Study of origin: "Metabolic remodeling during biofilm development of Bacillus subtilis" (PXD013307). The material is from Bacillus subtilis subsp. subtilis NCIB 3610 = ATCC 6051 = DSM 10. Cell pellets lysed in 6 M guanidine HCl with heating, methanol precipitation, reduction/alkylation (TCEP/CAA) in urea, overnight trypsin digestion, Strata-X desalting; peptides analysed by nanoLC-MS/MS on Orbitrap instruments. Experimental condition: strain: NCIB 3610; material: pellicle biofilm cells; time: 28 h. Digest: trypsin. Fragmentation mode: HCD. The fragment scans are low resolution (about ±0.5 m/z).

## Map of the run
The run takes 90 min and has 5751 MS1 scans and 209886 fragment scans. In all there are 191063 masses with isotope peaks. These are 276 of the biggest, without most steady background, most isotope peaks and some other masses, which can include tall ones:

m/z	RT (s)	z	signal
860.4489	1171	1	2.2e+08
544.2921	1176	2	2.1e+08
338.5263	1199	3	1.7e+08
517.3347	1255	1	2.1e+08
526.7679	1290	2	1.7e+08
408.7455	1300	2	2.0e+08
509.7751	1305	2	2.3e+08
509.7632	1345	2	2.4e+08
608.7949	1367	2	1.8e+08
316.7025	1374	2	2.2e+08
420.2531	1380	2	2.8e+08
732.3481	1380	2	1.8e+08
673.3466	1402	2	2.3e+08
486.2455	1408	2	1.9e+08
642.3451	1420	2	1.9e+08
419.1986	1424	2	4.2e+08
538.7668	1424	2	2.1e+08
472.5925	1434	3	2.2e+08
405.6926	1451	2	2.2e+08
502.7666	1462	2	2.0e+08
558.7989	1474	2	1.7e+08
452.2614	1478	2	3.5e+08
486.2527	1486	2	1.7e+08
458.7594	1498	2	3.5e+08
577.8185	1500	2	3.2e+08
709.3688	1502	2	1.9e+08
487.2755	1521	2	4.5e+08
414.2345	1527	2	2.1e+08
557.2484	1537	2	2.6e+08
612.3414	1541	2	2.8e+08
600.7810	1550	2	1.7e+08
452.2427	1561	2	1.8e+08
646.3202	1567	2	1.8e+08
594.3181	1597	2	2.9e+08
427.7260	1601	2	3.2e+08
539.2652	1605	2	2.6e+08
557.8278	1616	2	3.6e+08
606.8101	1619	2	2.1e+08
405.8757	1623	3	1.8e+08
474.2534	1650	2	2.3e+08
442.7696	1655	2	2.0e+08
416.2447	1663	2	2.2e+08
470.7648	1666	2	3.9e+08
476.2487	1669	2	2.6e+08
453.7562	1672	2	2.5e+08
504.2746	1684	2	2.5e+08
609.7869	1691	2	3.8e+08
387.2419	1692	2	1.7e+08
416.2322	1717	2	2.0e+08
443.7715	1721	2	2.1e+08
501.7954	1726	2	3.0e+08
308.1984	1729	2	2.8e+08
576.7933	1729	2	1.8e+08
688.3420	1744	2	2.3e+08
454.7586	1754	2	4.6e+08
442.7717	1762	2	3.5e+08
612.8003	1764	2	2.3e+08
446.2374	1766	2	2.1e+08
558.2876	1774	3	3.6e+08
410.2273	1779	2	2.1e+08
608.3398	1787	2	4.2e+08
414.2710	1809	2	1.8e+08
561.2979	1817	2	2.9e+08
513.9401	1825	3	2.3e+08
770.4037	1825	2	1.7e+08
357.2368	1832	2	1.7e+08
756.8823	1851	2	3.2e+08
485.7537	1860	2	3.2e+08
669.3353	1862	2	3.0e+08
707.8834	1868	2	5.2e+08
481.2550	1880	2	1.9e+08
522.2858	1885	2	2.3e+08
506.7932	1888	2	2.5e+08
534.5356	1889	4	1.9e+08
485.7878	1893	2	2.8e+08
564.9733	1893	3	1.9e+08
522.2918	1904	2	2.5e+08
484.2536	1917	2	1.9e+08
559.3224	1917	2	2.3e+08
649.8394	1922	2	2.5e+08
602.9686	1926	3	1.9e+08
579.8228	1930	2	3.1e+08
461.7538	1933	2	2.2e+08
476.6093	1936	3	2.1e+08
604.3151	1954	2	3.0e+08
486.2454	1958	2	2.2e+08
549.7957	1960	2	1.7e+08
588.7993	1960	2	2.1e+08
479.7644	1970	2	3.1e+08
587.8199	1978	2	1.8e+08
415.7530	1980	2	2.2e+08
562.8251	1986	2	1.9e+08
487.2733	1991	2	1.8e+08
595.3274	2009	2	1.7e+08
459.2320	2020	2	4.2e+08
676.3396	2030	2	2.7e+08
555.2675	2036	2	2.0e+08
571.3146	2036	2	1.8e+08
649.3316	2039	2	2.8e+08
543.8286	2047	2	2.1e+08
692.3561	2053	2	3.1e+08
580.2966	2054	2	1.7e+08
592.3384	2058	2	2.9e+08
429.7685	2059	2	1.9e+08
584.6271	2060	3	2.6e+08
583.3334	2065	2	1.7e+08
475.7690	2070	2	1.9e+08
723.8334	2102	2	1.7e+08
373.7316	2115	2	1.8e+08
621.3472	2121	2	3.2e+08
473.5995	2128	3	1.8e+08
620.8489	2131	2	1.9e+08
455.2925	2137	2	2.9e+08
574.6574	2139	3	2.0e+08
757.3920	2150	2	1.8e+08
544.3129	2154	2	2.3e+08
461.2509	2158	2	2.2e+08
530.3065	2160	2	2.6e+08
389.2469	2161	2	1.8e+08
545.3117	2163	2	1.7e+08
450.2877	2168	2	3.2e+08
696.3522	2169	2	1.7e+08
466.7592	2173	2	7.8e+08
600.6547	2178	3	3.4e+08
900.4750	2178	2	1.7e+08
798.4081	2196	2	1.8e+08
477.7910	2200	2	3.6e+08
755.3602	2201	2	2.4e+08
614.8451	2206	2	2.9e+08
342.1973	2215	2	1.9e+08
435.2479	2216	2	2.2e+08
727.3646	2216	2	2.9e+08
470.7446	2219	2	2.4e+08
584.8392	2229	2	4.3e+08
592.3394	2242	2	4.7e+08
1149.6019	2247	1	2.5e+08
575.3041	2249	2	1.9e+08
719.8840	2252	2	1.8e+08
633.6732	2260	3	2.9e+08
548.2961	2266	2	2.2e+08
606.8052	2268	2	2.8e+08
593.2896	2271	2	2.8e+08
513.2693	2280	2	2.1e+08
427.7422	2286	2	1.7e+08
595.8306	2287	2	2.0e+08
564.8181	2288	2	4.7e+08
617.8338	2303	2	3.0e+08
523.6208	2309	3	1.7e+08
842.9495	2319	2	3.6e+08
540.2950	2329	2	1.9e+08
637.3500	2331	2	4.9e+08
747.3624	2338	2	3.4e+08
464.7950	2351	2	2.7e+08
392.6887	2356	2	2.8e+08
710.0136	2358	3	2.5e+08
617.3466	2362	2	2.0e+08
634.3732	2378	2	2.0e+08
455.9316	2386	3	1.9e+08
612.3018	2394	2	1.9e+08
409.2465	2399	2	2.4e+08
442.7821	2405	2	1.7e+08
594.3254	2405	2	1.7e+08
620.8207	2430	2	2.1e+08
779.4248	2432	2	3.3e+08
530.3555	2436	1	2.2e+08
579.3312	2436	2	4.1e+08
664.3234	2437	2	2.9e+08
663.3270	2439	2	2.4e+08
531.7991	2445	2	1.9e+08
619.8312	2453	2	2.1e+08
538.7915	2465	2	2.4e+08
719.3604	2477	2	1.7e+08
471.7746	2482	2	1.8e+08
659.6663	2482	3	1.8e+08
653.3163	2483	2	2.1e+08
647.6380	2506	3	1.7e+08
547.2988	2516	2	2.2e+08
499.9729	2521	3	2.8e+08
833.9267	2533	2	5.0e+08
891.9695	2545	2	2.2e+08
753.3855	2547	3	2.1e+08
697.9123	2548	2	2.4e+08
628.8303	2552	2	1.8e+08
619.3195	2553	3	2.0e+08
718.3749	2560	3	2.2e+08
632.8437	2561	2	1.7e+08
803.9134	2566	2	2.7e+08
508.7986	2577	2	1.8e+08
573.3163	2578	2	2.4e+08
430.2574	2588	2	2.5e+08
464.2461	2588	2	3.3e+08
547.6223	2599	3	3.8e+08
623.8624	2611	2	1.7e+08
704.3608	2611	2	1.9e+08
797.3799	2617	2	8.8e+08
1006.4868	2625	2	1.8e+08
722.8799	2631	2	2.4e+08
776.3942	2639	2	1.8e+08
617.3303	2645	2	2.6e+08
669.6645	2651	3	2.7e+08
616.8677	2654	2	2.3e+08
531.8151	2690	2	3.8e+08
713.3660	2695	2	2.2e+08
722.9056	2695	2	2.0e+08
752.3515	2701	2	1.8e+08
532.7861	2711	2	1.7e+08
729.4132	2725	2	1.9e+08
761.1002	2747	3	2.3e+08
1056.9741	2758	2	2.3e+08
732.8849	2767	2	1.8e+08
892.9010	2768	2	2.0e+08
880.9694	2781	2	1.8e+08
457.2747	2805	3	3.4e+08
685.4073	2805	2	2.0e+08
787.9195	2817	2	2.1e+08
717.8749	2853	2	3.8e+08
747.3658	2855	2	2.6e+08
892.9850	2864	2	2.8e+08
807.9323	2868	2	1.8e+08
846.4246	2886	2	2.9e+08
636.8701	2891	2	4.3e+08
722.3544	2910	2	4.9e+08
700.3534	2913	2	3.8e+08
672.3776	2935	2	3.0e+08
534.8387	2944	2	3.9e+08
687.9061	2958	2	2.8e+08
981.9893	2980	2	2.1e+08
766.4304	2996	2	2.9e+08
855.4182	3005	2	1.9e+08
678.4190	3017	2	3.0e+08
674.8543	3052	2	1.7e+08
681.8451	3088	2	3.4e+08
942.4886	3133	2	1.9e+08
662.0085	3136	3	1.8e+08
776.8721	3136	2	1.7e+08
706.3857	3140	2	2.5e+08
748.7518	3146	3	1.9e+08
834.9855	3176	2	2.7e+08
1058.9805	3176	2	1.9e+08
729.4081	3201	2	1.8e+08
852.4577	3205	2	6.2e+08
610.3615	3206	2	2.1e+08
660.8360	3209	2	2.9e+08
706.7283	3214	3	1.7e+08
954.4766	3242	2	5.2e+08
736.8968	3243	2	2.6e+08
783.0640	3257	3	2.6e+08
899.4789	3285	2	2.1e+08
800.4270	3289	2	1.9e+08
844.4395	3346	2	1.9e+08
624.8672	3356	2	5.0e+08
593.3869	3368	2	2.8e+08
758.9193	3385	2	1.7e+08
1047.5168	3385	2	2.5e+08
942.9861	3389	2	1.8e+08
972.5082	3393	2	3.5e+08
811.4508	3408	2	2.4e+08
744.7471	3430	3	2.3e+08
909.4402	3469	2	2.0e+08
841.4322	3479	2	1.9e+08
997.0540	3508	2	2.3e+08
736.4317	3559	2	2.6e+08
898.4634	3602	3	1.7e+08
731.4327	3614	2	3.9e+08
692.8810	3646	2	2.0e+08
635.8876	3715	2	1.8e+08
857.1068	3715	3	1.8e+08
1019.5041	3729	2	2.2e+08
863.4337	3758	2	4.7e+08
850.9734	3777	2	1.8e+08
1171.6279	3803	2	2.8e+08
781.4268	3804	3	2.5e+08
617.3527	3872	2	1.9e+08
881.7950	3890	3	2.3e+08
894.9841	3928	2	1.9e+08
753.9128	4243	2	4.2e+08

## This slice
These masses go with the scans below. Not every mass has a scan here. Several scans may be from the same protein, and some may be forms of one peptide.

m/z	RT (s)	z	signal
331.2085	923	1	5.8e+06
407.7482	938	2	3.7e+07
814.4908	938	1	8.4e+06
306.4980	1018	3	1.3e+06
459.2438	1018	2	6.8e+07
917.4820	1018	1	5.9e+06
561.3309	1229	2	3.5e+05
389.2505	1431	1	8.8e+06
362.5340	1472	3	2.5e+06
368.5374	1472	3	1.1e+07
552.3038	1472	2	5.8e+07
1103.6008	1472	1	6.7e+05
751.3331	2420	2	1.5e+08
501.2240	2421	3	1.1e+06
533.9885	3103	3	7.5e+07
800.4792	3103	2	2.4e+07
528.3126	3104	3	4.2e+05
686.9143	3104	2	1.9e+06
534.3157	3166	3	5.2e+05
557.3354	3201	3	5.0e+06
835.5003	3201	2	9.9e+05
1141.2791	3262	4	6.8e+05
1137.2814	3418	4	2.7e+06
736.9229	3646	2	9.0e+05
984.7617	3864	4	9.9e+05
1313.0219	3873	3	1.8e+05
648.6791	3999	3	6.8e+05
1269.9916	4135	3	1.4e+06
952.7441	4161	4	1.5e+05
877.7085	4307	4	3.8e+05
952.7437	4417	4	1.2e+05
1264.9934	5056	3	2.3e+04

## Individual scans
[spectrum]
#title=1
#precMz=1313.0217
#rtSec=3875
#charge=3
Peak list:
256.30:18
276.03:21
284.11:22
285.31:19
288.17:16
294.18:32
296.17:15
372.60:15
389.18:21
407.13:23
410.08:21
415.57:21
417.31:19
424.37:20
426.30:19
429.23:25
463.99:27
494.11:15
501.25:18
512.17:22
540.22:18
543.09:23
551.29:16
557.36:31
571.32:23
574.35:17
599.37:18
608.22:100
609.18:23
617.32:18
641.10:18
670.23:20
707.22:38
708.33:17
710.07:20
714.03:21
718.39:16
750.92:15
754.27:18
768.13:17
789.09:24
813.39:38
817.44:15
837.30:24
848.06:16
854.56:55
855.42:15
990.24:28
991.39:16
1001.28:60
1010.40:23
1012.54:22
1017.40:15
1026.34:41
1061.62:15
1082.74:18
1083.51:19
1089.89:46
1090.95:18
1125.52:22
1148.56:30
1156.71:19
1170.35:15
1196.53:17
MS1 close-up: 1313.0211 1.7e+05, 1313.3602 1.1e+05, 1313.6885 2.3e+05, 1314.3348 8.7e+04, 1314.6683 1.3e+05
Fragment assignments:
mz,ion
294.18,y2
407.13,y3
463.99,y4
551.29,y5
608.22,y6
707.22,y7
854.56,y8
1010.40,y10
1125.52,y11
1196.53,y12
429.23,b4
813.39,b17++
1026.34,b22++
1082.74,b23++
1148.56,b24++
389.18,y3-H2O
276.03,y2-H2O or y5++
837.30,b8 or y8-NH3
609.18,y6 M+1
708.33,y7 M+1
855.42,y8 M+1
Candidate peptides:
#1 KDGKLPVVNFAAGGVATPADAALMM[+15.9949]QLGADGVFVGSGIFK with an M+1 precursor (confidence 85%)
Protein: Pyridoxal 5'-phosphate synthase subunit PdxS (pdxS, P37527)

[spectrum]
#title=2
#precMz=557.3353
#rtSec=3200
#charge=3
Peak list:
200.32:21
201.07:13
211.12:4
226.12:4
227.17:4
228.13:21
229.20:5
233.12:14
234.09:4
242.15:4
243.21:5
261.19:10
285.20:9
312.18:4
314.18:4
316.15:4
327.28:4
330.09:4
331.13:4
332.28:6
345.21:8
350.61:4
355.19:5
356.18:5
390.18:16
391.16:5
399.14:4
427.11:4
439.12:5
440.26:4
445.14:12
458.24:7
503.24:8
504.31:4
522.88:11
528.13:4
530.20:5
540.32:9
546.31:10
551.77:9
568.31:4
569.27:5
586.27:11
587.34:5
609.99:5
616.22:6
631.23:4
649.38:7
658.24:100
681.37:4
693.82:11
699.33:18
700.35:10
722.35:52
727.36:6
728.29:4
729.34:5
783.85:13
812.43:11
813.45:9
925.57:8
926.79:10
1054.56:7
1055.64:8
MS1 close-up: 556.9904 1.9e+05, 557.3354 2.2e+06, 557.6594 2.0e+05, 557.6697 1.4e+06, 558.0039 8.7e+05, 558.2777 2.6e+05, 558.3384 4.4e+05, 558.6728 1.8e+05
Fragment assignments:
mz,ion
345.21,y2
458.24,y3
586.27,y4
699.33,y5
812.43,y6
925.57,y7
1054.56,y8
658.24,y10++
693.82,y11++
722.35,y12++
228.13,b2
285.20,b3
356.18,b4
616.22,b6
568.31,y4-H2O
569.27,y4-NH3
681.37,y5-H2O
211.12,b2-NH3
587.34,y4 M+1
700.35,y5 M+1
Candidate peptides:
#1 NLGAPYELLLQIK[+70.0419]K (confidence 85%)
Protein: Pyridoxal 5'-phosphate synthase subunit PdxS (pdxS, P37527)

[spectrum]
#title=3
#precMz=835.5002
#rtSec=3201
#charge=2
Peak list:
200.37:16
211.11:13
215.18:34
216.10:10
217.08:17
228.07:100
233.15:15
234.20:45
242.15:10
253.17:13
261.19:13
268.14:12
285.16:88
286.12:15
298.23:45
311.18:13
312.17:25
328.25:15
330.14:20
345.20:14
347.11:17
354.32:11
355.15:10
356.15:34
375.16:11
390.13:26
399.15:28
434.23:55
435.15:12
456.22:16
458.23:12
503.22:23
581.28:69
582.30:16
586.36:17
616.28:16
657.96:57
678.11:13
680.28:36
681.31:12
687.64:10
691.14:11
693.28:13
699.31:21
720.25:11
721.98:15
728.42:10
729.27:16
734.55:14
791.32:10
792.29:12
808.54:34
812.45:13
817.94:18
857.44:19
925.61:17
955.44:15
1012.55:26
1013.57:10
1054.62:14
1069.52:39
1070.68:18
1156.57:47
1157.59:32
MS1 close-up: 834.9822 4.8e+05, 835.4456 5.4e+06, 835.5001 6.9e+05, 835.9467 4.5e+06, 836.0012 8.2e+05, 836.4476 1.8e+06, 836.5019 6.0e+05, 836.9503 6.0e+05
The same neutral mass as scan 2, in a different charge state and at about the same time. Shared peaks include that scan's y3, y4, y5, y6, y7, y8, y10++ and y12++.
Fragment assignments:
mz,ion
345.20,y2
458.23,y3
586.36,y4
699.31,y5
812.45,y6
925.61,y7
1054.62,y8
657.96,y10++
721.98,y12++
228.07,b2
285.16,b3
356.15,b4
616.28,b6
211.11,b2-NH3
268.14,b3-NH3
328.25,a4 or y2-NH3
Candidate peptides:
#1 NLGAPYELLLQIK[+70.0419]K (confidence 55%)
#2 NLGAPYELLLQIKK[+70.0419] (confidence 35%)
These differ only in where the modification sits.
Protein: Pyridoxal 5'-phosphate synthase subunit PdxS (pdxS, P37527)

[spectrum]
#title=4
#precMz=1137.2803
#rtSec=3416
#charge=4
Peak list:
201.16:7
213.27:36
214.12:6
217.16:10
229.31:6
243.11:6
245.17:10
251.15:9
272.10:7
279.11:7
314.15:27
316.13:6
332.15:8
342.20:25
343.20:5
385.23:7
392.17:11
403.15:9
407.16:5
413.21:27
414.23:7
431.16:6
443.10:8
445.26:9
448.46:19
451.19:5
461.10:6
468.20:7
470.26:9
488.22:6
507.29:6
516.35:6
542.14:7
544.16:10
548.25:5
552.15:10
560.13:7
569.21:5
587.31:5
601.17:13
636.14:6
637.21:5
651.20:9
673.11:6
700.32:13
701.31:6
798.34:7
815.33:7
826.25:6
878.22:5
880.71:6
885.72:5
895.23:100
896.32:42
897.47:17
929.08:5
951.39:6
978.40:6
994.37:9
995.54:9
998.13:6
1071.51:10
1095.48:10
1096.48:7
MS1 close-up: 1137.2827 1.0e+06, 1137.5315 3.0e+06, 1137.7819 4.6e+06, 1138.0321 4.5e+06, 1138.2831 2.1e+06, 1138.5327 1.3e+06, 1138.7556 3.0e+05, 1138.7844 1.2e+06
Fragment assignments:
mz,ion
392.17,y3
552.15,y4
651.20,y5
798.34,y6
895.23,y7
448.46,y7++
994.37,y8
1095.48,y9
548.25,y9++
213.27,b2
342.20,b3
413.21,b4
544.16,b5
601.17,b6
700.32,b7
815.33,b8
978.40,b9
314.15,a3
385.23,a4
414.23,b4 M+1
701.31,b7 M+1
896.32,y7 M+1
1096.48,y9 M+1
Candidate peptides:
#1 VLEAMGVDYIDESEVLTPADEEFHLNKNEYTVPFVC[+57.0215]GC[+57.0215]R (confidence 90%)
Protein: Pyridoxal 5'-phosphate synthase subunit PdxS (pdxS, P37527)

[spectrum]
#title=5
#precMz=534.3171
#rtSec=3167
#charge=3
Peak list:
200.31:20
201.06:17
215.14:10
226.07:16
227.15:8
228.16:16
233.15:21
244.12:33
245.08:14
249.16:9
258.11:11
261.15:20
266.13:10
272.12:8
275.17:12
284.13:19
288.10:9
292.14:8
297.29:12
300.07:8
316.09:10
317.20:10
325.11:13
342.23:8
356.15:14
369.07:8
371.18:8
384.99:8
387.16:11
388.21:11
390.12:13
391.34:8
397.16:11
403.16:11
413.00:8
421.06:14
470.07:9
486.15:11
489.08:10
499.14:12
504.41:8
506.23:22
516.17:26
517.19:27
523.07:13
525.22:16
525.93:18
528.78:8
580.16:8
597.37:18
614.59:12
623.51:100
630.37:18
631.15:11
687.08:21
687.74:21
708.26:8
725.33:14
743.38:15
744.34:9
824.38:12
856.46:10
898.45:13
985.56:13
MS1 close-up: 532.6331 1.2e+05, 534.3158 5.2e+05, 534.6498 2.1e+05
Against scan 2, the neutral mass is about 69.05 Da lighter. Shared peaks include scan 2's b2 and b4. Moved by the same mass: that scan's y4 to 517.19, y5 to 630.37, y6 to 743.38, y7 to 856.46, y8 to 985.56.
Fragment assignments:
mz,ion
275.17,y2
388.21,y3
517.19,y4
630.37,y5
743.38,y6
856.46,y7
985.56,y8
623.51,y10++
228.16,b2
356.15,b4
486.15,b9++
744.34,y6 M+1
Candidate peptides:
#1 NLGAPYELLLQ[+0.9840]IKK (confidence 95%)
Protein: Pyridoxal 5'-phosphate synthase subunit PdxS (pdxS, P37527)

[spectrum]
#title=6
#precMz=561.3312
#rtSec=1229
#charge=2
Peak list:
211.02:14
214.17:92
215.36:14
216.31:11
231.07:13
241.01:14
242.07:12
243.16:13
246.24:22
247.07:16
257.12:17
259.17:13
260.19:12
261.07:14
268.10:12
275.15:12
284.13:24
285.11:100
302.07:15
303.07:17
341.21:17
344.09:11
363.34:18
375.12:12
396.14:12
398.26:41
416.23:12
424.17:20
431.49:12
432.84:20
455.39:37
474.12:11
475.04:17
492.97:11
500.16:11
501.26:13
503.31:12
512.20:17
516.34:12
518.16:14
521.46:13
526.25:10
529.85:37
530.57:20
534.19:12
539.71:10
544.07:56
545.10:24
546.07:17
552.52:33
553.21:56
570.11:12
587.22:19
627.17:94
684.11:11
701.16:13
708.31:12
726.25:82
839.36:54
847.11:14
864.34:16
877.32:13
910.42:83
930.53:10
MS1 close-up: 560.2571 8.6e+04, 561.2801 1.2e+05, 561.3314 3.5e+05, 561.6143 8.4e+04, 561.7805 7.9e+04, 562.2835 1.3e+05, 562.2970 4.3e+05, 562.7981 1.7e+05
Fragment assignments:
mz,ion
246.24,y2
375.12,y3
474.12,y4
587.22,y5
341.21,b3
398.26,b4
211.02,b2-NH3
930.53,b9-NH3
552.52,parent-H2O++
553.21,parent-NH3++
Candidate peptides:
#1 ARIGHIVEAR (confidence 80%)
Protein: Pyridoxal 5'-phosphate synthase subunit PdxS (pdxS, P37527), if the peptide is right

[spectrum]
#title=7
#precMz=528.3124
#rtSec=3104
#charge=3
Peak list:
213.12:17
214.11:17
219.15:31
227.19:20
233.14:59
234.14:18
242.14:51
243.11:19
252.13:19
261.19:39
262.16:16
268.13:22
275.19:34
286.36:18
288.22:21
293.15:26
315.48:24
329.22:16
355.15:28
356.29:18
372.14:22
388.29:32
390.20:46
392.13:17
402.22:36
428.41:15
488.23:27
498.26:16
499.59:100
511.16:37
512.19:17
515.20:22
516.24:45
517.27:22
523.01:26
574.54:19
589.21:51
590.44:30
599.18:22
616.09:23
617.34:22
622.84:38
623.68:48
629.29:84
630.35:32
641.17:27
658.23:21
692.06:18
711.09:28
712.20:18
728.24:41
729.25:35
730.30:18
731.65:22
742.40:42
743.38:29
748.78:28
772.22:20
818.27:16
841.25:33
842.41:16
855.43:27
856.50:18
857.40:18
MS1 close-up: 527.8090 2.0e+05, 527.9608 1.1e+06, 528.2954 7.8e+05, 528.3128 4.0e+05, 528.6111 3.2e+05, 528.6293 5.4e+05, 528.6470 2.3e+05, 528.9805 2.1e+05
Fragment assignments:
mz,ion
275.19,y2
388.29,y3
516.24,y4
629.29,y5
742.40,y6
855.43,y7
428.41,y7++
574.54,y9++
622.84,y10++
658.23,y11++
268.13,b3
599.18,b6
728.24,b7
841.25,b8
498.26,y4-H2O
589.21,b11-H2O++
630.35,y5 M+1
842.41,b8 M+1
856.50,y7 M+1
Candidate peptides:
#1 N[-17.0265]LGAPYELLLQIKK (confidence 90%)
Protein: Pyridoxal 5'-phosphate synthase subunit PdxS (pdxS, P37527)

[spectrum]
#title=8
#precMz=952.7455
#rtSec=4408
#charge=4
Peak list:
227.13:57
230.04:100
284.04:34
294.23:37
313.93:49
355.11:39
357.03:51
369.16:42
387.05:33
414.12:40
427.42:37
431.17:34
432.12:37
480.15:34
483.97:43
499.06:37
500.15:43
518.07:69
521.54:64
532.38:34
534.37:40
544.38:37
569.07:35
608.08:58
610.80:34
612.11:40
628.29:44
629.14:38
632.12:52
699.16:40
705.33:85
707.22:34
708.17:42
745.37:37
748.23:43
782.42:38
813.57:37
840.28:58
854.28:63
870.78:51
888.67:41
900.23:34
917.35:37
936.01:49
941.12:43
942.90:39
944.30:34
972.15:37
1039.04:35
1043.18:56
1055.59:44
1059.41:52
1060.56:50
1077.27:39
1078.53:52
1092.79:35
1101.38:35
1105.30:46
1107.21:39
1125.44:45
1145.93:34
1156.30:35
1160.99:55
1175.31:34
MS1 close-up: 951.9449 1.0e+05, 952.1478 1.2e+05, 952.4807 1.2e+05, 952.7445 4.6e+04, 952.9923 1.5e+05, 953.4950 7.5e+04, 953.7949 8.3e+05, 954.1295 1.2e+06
Fragment assignments:
mz,ion
294.23,y2
608.08,y6
707.22,y7
854.28,y8
1125.44,y11
1156.30,y23++
414.12,b4
Candidate peptides:
#1 DGKLPVVNFAAGGVATPADAALM[+15.9949]MQLGADGVFVGSGIFK (confidence 55%)
#2 DGKLPVVNFAAGGVATPADAALMM[+15.9949]QLGADGVFVGSGIFK (confidence 35%)
These differ only in where the modification sits.
Protein: Pyridoxal 5'-phosphate synthase subunit PdxS (pdxS, P37527)

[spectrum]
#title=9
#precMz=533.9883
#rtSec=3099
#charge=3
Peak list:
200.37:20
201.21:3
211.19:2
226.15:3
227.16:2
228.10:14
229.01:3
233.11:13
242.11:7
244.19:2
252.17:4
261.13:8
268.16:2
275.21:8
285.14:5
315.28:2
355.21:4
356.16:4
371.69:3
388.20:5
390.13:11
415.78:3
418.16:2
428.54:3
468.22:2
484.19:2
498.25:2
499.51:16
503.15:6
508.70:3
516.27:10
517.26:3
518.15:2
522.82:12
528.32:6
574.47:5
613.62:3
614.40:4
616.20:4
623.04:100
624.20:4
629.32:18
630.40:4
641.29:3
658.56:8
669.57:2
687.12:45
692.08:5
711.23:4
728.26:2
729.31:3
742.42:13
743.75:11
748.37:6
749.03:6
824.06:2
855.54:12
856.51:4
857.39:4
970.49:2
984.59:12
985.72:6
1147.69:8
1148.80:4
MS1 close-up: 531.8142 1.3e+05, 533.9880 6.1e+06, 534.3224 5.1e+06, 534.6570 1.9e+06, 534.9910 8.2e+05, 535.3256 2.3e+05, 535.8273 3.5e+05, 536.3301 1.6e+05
Relative to scan 5, this peptide measures about 0.99 Da lighter. Recurring here: scan 5's b2, y2, y3 and y10++.
Fragment assignments:
mz,ion
275.21,y2
388.20,y3
516.27,y4
629.32,y5
742.42,y6
371.69,y6++
855.54,y7
984.59,y8
1147.69,y9
574.47,y9++
623.04,y10++
658.56,y11++
687.12,y12++
743.75,y13++
228.10,b2
285.14,b3
616.20,b6
498.25,y4-H2O
268.16,b3-NH3
728.26,b7-NH3
517.26,y4 M+1
630.40,y5 M+1
856.51,y7 M+1
985.72,y8 M+1
1148.80,y9 M+1
Candidate peptides:
#1 NLGAPYELLLQIKK (confidence 99%)
Protein: Pyridoxal 5'-phosphate synthase subunit PdxS (pdxS, P37527)

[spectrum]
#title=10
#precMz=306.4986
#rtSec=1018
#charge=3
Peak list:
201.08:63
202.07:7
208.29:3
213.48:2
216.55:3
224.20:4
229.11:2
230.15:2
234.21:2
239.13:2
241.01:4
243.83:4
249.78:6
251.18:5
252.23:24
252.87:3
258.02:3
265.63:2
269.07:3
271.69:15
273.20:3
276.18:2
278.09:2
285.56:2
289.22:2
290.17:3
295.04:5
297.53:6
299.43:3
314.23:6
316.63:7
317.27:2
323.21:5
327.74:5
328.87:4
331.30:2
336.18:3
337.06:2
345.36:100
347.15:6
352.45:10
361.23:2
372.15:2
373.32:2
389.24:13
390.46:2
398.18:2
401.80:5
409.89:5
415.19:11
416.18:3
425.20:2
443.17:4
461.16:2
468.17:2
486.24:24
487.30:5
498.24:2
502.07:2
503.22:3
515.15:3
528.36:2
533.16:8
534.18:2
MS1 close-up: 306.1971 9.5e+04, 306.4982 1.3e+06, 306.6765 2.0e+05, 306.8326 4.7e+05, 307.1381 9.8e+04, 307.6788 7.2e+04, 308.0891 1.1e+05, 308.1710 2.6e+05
Fragment assignments:
mz,ion
252.23,y4++
345.36,y6++
229.11,b2
415.19,b4
486.24,b5
201.08,a2
416.18,b4 M+1
487.30,b5 M+1
Candidate peptides:
#1 DLGEATRR (confidence 99%)
Protein: Pyridoxal 5'-phosphate synthase subunit PdxS (pdxS, P37527)

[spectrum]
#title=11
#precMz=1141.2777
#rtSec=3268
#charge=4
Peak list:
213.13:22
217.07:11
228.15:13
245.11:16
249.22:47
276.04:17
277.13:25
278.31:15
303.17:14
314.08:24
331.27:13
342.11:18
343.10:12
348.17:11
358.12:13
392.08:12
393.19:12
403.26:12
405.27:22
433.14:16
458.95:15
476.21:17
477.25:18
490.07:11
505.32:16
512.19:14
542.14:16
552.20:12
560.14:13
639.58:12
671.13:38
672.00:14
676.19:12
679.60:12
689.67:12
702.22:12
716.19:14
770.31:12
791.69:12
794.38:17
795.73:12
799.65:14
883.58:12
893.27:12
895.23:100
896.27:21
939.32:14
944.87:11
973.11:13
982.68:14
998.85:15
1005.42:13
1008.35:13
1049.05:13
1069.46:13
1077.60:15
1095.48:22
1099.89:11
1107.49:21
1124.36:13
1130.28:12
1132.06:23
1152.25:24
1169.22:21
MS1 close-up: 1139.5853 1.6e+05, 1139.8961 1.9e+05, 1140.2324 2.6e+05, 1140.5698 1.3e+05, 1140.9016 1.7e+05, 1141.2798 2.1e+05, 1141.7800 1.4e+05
Against scan 4, this peptide measures about 15.99 Da heavier. Shared peaks include scan 4's b2, b3, y3, y4, y7 and y9. Moved by the same mass: that scan's b5 to 560.14.
Fragment assignments:
mz,ion
392.08,y3
552.20,y4
895.23,y7
1095.48,y9
213.13,b2
342.11,b3
560.14,b5
1107.49,b10
314.08,a3
896.27,y7 M+1
Candidate peptides:
#1 VLEAM[+15.9949]GVDYIDESEVLTPADEEFHLNKNEYTVPFVC[+57.0215]GC[+57.0215]R (confidence 90%)
Protein: Pyridoxal 5'-phosphate synthase subunit PdxS (pdxS, P37527)

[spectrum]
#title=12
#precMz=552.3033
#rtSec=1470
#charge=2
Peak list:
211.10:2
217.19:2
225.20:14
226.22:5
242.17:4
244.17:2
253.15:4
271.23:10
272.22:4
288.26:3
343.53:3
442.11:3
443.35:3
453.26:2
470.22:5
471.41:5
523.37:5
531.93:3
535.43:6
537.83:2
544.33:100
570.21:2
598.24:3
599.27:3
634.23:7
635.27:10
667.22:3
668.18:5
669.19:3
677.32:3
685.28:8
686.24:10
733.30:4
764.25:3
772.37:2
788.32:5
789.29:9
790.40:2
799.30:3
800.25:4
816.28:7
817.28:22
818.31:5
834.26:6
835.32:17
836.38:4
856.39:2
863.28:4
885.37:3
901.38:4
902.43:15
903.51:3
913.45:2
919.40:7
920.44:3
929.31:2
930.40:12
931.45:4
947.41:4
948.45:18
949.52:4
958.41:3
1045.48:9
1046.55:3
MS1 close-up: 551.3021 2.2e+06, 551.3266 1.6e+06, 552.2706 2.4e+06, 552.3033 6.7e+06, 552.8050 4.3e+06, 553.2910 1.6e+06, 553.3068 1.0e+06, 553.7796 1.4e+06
Fragment assignments:
mz,ion
288.26,y2
634.23,y6
834.26,y8
947.41,y9
470.22,b4
598.24,b6
685.28,b7
817.28,y8-NH3
930.40,y9-NH3
253.15,b2-NH3
453.26,b4-NH3
667.22,b7-H2O
668.18,b7-NH3
799.30,b8-NH3
242.17,a2
442.11,a4
570.21,a6
788.32,a8
901.38,a9
818.31,y8-NH3 M+1
931.45,y9-NH3 M+1
Candidate peptides:
#1 RIAEGASMLR (confidence 99%)
Protein: Pyridoxal 5'-phosphate synthase subunit PdxS (pdxS, P37527)

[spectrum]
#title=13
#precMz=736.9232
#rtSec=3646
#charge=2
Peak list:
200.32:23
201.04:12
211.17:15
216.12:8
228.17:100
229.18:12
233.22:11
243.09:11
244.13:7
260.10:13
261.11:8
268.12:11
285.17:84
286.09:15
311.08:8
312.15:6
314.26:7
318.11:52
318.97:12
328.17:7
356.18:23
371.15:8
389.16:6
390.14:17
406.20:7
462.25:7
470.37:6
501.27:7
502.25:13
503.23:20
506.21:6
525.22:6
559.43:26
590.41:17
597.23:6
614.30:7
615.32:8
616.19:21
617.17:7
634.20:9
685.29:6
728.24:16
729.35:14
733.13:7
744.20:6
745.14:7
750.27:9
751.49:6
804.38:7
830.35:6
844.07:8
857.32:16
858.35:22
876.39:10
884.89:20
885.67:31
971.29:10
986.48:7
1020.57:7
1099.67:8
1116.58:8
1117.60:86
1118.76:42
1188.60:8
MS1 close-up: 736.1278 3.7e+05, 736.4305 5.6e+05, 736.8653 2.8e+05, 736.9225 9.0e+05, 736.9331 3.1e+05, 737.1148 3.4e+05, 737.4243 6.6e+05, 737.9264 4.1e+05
Against scan 5, the neutral mass is about 128.10 Da lighter. The peaks in common include that scan's b2 and b4. Shifted by that mass: that scan's y3 to 260.10 (y2 here), y4 to 389.16 (y3 here), y5 to 502.25 (y4 here), y6 to 615.32 (y5 here), y8 to 857.32 (y7 here).
Fragment assignments:
mz,ion
260.10,y2
389.16,y3
502.25,y4
615.32,y5
857.32,y7
1020.57,y8
1117.60,y9
559.43,y9++
1188.60,y10
228.17,b2
285.17,b3
356.18,b4
616.19,b6
745.14,b7
858.35,b8
971.29,b9
243.09,y2-NH3
371.15,y3-H2O
597.23,y5-H2O
1099.67,y9-H2O
211.17,b2-NH3
268.12,b3-NH3
328.17,a4
830.35,a8
617.17,b6 M+1
1118.76,y9 M+1
Candidate peptides:
#1 NLGAPYELLLQ[+0.9840]IK (confidence 95%)
Protein: Pyridoxal 5'-phosphate synthase subunit PdxS (pdxS, P37527)

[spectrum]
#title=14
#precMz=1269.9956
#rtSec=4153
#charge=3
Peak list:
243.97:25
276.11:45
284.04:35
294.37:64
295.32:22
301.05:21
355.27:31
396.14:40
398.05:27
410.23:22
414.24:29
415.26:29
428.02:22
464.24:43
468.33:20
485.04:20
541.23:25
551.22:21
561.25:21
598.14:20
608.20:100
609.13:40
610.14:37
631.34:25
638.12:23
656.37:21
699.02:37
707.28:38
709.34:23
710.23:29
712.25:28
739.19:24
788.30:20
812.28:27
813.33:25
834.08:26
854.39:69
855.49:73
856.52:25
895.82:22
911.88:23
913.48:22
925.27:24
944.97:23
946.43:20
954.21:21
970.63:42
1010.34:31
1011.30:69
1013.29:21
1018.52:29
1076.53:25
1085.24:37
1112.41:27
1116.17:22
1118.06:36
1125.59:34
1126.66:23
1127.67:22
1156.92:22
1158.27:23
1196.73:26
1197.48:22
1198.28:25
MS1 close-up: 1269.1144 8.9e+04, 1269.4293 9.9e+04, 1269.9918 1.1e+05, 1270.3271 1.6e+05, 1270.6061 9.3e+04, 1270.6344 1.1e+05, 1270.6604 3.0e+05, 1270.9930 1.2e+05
Fragment assignments:
mz,ion
294.37,y2
464.24,y4
551.22,y5
608.20,y6
707.28,y7
854.39,y8
1010.34,y10
1125.59,y11
1196.73,y12
301.05,b3
414.24,b4
709.34,b7
355.27,b7++
970.63,b9
1112.41,b11
699.02,b15++
1018.52,b22++
284.04,b3-NH3
396.14,b4-H2O
276.11,y2-H2O or y5++
609.13,y6 M+1
1126.66,y11 M+1
Candidate peptides:
#1 DGKLPVVNFAAGGVATPADAALM[+15.9949]MQLGADGVFVGSGIFK (confidence 50%)
#2 DGKLPVVNFAAGGVATPADAALMM[+15.9949]QLGADGVFVGSGIFK (confidence 40%)
These differ only in where the modification sits.
Protein: Pyridoxal 5'-phosphate synthase subunit PdxS (pdxS, P37527)

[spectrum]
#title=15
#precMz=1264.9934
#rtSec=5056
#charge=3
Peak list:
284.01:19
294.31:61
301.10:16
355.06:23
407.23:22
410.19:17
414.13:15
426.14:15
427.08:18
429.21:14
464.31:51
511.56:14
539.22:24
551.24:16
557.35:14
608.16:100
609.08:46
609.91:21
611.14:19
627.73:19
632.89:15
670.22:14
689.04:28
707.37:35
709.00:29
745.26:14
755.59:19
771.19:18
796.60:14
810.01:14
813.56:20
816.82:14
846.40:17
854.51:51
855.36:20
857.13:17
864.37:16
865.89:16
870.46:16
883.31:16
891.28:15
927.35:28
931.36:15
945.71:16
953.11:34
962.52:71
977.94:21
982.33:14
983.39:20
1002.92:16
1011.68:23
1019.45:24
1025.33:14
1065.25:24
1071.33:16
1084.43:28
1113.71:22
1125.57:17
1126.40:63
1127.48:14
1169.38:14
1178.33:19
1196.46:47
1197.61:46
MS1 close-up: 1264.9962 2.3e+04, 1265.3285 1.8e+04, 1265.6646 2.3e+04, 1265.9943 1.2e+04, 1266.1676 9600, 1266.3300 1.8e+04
Fragment assignments:
mz,ion
294.31,y2
407.23,y3
464.31,y4
551.24,y5
608.16,y6
707.37,y7
854.51,y8
1125.57,y11
1196.46,y12
813.56,y16++
301.10,b3
414.13,b4
1113.71,b11
557.35,b11++
891.28,b19++
962.52,b21++
1084.43,b23++
284.01,b3-NH3
609.08,y6 M+1
855.36,y8 M+1
Candidate peptides:
#1 DGKLPVVN[+0.9840]FAAGGVATPADAALMMQLGADGVFVGSGIFK (confidence 60%)
#2 DGKLPVVNFAAGGVATPADAALMMQLGADGVFVGSGIFK with an M+1 precursor (confidence 20%)
Deamidation and a 13C precursor both add about 1 Da.
Protein: Pyridoxal 5'-phosphate synthase subunit PdxS (pdxS, P37527), if the peptide is right

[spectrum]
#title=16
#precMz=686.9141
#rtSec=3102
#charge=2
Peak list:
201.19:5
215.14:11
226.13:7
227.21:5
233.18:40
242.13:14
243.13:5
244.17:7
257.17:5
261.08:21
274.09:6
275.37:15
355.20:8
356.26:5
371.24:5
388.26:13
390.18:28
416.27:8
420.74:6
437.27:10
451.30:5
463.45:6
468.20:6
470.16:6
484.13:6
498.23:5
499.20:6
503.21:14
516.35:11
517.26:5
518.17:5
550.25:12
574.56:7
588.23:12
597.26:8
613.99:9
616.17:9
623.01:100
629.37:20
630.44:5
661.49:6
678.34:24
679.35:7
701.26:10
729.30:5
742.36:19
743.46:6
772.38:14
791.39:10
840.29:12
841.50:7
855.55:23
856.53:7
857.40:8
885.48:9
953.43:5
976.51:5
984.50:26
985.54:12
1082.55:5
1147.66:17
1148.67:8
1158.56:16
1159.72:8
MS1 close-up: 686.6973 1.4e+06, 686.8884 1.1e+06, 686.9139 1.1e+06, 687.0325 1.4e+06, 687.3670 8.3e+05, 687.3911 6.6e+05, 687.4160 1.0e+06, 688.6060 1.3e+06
Relative to scan 9, the neutral mass is about 227.13 Da lighter. The two peak together, so the shorter may have broken off the longer in the ion source. The peaks in common include that scan's y4, y5, y6, y7, y8, y9, y9++ and y10++.
Fragment assignments:
mz,ion
388.26,y3
516.35,y4
629.37,y5
742.36,y6
855.55,y7
984.50,y8
1147.66,y9
574.56,y9++
623.01,y10++
226.13,b3
518.17,b5
857.40,b8
985.54,b9
257.17,y2-H2O
498.23,y4-H2O
499.20,y4-NH3
613.99,b11++ or y10-H2O++
517.26,y4 M+1
630.44,y5 M+1
743.46,y6 M+1
856.53,y7 M+1
1148.67,y9 M+1
Candidate peptides:
#1 GAPYELLLQIKK (confidence 99%)
Protein: Pyridoxal 5'-phosphate synthase subunit PdxS (pdxS, P37527)

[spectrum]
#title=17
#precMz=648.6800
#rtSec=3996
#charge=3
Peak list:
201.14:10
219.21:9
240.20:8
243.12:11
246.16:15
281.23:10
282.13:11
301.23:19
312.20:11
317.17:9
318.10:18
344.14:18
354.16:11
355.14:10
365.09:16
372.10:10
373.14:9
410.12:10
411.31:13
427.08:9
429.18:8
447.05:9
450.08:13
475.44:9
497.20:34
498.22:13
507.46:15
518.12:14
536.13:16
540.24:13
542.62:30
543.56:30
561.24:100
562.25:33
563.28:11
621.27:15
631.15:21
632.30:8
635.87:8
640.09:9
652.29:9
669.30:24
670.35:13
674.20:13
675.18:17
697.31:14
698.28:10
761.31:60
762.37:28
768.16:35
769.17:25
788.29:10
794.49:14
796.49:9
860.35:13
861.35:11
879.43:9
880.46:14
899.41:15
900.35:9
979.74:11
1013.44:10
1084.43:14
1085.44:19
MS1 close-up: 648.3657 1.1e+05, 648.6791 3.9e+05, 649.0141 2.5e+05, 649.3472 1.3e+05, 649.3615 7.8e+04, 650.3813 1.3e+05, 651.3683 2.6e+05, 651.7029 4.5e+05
Fragment assignments:
mz,ion
365.09,y3
561.24,y5
281.23,y5++
674.20,y6
761.31,y7
860.35,y8
312.20,b3
411.31,b4
540.24,b5
669.30,b6
768.16,b7
899.41,b8
1013.44,b9
507.46,b9++
1084.43,b10
542.62,b10++
635.87,b12++
562.25,y5 M+1
670.35,b6 M+1
762.37,y7 M+1
900.35,b8 M+1
Candidate peptides:
#1 PTIVEEVMNAVSIPVM[+15.9949]AK (confidence 99%)
Protein: Pyridoxal 5'-phosphate synthase subunit PdxS (pdxS, P37527)

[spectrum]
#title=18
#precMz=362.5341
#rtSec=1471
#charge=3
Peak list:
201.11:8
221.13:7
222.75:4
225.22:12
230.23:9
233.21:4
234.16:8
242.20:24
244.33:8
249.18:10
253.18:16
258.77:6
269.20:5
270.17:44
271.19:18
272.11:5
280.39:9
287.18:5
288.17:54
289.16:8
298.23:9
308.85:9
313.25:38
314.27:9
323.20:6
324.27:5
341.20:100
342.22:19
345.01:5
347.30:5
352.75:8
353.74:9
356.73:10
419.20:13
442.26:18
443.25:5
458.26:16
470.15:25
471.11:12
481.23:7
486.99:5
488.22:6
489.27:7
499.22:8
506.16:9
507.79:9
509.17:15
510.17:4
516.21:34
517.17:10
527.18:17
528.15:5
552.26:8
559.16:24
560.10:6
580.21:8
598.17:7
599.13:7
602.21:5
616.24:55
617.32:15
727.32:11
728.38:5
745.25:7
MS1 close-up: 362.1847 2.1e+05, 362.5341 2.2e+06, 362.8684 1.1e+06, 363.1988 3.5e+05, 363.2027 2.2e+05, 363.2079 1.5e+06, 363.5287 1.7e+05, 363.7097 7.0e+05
Fragment assignments:
mz,ion
288.17,y2
419.20,y3
488.22,y4
559.16,y5
280.39,y5++
616.24,y6
308.85,y6++
745.25,y7
270.17,b2
341.20,b3
527.18,b5
727.32,y7-H2O
323.20,b3-H2O
242.20,a2
313.25,a3
442.26,a4
470.15,b4 or y4-H2O
356.73,parent-H2O+++
528.15,b5 M+1
560.10,y5 M+1
617.32,y6 M+1
728.38,y7-H2O M+1
Candidate peptides:
#1 RIAEGAS[-18.0106]MLR (confidence 85%)
Protein: Pyridoxal 5'-phosphate synthase subunit PdxS (pdxS, P37527)

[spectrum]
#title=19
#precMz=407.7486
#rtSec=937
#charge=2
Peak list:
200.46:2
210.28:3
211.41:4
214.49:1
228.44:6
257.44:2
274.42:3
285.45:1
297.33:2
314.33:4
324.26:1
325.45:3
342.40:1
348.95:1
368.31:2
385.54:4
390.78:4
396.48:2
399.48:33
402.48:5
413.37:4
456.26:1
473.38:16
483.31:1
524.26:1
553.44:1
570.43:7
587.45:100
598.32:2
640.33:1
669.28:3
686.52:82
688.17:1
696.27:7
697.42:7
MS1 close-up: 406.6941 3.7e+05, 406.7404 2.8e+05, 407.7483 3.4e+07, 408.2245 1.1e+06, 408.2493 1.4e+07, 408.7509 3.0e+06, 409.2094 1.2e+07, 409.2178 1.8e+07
Fragment assignments:
mz,ion
274.42,y2
402.48,y3
473.38,y4
587.45,y5
686.52,y6
413.37,b4
570.43,y5-NH3
210.28,b2-H2O
325.45,b3-NH3
314.33,a3
Candidate peptides:
#1 KVNAQVR (confidence 99%)
Protein: Pyridoxal 5'-phosphate synthase subunit PdxS (pdxS, P37527)

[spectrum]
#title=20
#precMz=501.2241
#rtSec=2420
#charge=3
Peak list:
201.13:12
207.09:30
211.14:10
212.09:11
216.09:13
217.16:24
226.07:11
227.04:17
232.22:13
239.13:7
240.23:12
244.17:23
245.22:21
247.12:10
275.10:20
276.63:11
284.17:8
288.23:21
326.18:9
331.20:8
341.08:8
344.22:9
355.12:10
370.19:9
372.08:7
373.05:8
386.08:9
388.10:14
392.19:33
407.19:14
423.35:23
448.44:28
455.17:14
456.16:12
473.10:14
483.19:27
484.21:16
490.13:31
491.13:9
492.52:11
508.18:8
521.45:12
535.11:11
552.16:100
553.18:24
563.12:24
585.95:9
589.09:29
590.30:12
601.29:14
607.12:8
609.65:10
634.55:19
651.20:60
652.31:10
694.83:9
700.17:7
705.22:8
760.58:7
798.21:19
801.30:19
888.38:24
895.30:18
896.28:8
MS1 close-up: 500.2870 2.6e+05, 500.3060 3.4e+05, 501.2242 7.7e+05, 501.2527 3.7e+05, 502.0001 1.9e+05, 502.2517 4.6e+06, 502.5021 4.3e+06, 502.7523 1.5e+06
Compared with scan 4, this peptide measures about 3044.44 Da lighter. Recurring here: scan 4's y3, y4, y5, y6, y7 and y7++.
Fragment assignments:
mz,ion
392.19,y3
552.16,y4
651.20,y5
798.21,y6
895.30,y7
448.44,y7++
244.17,b2
407.19,b3
508.18,b4
607.12,b5
226.07,b2-H2O
227.04,b2-NH3
490.13,b4-H2O
216.09,a2
491.13,b4-H2O M+1
553.18,y4 M+1
652.31,y5 M+1
896.28,y7 M+1
Candidate peptides:
#1 NEYTVPFVC[+57.0215]GC[+57.0215]R (confidence 99%)
Protein: Pyridoxal 5'-phosphate synthase subunit PdxS (pdxS, P37527)

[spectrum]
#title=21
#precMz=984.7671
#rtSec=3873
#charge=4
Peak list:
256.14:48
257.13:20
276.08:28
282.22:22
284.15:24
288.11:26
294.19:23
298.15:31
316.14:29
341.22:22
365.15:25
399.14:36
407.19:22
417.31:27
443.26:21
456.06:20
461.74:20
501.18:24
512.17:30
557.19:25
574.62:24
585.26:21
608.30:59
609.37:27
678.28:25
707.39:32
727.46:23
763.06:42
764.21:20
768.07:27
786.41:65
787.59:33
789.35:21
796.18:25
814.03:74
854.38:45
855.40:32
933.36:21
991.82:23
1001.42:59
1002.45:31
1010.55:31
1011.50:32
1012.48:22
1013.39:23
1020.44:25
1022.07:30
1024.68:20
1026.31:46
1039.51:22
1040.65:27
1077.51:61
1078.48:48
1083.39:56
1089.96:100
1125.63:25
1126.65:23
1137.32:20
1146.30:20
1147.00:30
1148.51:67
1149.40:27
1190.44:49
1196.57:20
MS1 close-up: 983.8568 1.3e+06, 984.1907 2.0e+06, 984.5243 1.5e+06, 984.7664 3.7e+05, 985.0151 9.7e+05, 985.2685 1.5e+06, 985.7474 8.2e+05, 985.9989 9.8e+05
Fragment assignments:
mz,ion
294.19,y2
407.19,y3
608.30,y6
707.39,y7
854.38,y8
1010.55,y10
1125.63,y11
1196.57,y12
585.26,b11++
727.46,b15++
763.06,b16++
1026.31,b22++
1148.51,b24++
1077.51,b33+++
284.15,b3-NH3
276.08,y2-H2O or y5++
609.37,y6 M+1
Candidate peptides:
#1 KDGKLPVVNFAAGGVATPADAALMM[+15.9949]QLGADGVFVGSGIFK (confidence 55%)
#2 KDGKLPVVNFAAGGVATPADAALM[+15.9949]MQLGADGVFVGSGIFK (confidence 35%)
These differ only in where the modification sits.
Protein: Pyridoxal 5'-phosphate synthase subunit PdxS (pdxS, P37527)

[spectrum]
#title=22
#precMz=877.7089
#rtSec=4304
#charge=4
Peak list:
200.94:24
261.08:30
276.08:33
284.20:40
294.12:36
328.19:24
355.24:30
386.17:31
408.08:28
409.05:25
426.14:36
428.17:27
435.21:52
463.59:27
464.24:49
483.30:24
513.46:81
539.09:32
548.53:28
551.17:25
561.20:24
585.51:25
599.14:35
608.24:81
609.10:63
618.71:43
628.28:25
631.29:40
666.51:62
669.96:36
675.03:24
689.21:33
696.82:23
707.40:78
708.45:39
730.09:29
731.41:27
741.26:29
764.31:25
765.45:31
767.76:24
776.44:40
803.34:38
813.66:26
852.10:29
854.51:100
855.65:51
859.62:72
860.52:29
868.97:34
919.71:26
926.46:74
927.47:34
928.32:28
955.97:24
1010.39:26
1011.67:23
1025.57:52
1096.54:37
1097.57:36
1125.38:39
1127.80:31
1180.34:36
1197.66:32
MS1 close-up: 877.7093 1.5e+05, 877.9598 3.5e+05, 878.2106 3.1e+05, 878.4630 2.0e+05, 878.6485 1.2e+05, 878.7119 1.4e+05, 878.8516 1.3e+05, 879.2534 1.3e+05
Fragment assignments:
mz,ion
294.12,y2
464.24,y4
551.17,y5
608.24,y6
707.40,y7
854.51,y8
428.17,y8++
1010.39,y10
813.66,y16++
926.46,b10
1025.57,b11
1096.54,b12
1197.66,b13
868.97,b19++
859.62,b19-H2O++
276.08,y2-H2O or y5++
708.45,y7 M+1
855.65,y8 M+1
927.47,b10 M+1
Candidate peptides:
#1 LPVVNFAAGGVATPADAALM[+15.9949]MQLGADGVFVGSGIFK (confidence 55%)
#2 LPVVNFAAGGVATPADAALMM[+15.9949]QLGADGVFVGSGIFK (confidence 30%)
These differ only in where the modification sits.
Protein: Pyridoxal 5'-phosphate synthase subunit PdxS (pdxS, P37527)

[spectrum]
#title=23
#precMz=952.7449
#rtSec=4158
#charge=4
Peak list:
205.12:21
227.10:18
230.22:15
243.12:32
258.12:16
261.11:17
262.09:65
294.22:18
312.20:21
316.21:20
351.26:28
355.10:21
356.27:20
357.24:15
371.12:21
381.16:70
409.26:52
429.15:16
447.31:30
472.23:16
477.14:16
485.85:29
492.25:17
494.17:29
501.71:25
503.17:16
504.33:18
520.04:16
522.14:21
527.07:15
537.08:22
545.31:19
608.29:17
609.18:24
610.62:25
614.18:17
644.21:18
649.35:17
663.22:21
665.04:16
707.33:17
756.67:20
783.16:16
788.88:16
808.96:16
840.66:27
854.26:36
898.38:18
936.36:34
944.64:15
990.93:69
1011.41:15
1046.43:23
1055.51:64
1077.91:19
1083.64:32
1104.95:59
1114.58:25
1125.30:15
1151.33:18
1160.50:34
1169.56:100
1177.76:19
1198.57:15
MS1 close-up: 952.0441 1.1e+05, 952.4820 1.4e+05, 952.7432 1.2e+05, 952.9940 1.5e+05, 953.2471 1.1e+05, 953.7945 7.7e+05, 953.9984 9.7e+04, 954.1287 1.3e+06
Fragment assignments:
mz,ion
294.22,y2
608.29,y6
707.33,y7
854.26,y8
355.10,b7++
485.85,b9++
1169.56,b12
663.22,b14++
494.17,b5-NH3
Candidate peptides:
#1 DGKLPVVNFAAGGVATPADAALMM[+15.9949]QLGADGVFVGSGIFK (confidence 45%)
#2 DGKLPVVNFAAGGVATPADAALM[+15.9949]MQLGADGVFVGSGIFK (confidence 45%)
These differ only in where the modification sits.
Protein: Pyridoxal 5'-phosphate synthase subunit PdxS (pdxS, P37527)

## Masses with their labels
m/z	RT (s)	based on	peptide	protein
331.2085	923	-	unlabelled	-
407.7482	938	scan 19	KVNAQVR	pdxS
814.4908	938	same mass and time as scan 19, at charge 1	KVNAQVR	pdxS
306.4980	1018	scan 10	DLGEATRR	pdxS
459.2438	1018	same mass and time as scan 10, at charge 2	DLGEATRR	pdxS
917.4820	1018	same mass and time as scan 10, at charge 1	DLGEATRR	pdxS
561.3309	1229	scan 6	ARIGHIVEAR (uncertain)	pdxS, if the peptide is right
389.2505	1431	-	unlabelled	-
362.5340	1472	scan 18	RIAEGAS[-18.0106]MLR	pdxS
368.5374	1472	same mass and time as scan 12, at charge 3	RIAEGASMLR	pdxS
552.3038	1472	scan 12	RIAEGASMLR	pdxS
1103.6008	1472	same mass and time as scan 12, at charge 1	RIAEGASMLR	pdxS
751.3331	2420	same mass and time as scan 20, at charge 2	NEYTVPFVC[+57.0215]GC[+57.0215]R	pdxS
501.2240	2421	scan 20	NEYTVPFVC[+57.0215]GC[+57.0215]R	pdxS
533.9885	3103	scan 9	NLGAPYELLLQIKK	pdxS
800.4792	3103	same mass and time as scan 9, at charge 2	NLGAPYELLLQIKK	pdxS
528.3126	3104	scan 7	N[-17.0265]LGAPYELLLQIKK	pdxS
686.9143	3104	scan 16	GAPYELLLQIKK	pdxS
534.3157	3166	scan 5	NLGAPYELLLQ[+0.9840]IKK	pdxS
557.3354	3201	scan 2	NLGAPYELLLQIK[+70.0419]K	pdxS
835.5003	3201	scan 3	NLGAPYELLLQIK[+70.0419]K (site uncertain)	pdxS
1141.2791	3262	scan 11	VLEAM[+15.9949]GVDYIDESEVLTPADEEFHLNKNEYTVPFVC[+57.0215]GC[+57.0215]R	pdxS
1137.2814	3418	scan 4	VLEAMGVDYIDESEVLTPADEEFHLNKNEYTVPFVC[+57.0215]GC[+57.0215]R	pdxS
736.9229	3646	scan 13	NLGAPYELLLQ[+0.9840]IK	pdxS
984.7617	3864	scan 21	KDGKLPVVNFAAGGVATPADAALMM[+15.9949]QLGADGVFVGSGIFK (site uncertain)	pdxS
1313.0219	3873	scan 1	KDGKLPVVNFAAGGVATPADAALMM[+15.9949]QLGADGVFVGSGIFK with an M+1 precursor	pdxS
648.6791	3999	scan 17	PTIVEEVMNAVSIPVM[+15.9949]AK	pdxS
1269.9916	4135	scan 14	DGKLPVVNFAAGGVATPADAALM[+15.9949]MQLGADGVFVGSGIFK (site uncertain)	pdxS
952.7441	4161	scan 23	DGKLPVVNFAAGGVATPADAALMM[+15.9949]QLGADGVFVGSGIFK (site uncertain)	pdxS
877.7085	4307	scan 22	LPVVNFAAGGVATPADAALM[+15.9949]MQLGADGVFVGSGIFK (site uncertain)	pdxS
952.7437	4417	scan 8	DGKLPVVNFAAGGVATPADAALM[+15.9949]MQLGADGVFVGSGIFK (site uncertain)	pdxS
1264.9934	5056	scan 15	DGKLPVVN[+0.9840]FAAGGVATPADAALMMQLGADGVFVGSGIFK (uncertain)	pdxS, if the peptide is right

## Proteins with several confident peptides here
- Scans 1, 2, 3, 4, 5, 7, 8, 9, 10, 11, 12, 13, 14, 16, 17, 18, 19, 20, 21, 22 and 23: 12 peptides of Pyridoxal 5'-phosphate synthase subunit PdxS (pdxS, P37527). These scans cover residues 64-81, 92-147, 166-172 and 188-240 of its 294 residues. Scans 6 and 15 may belong here too.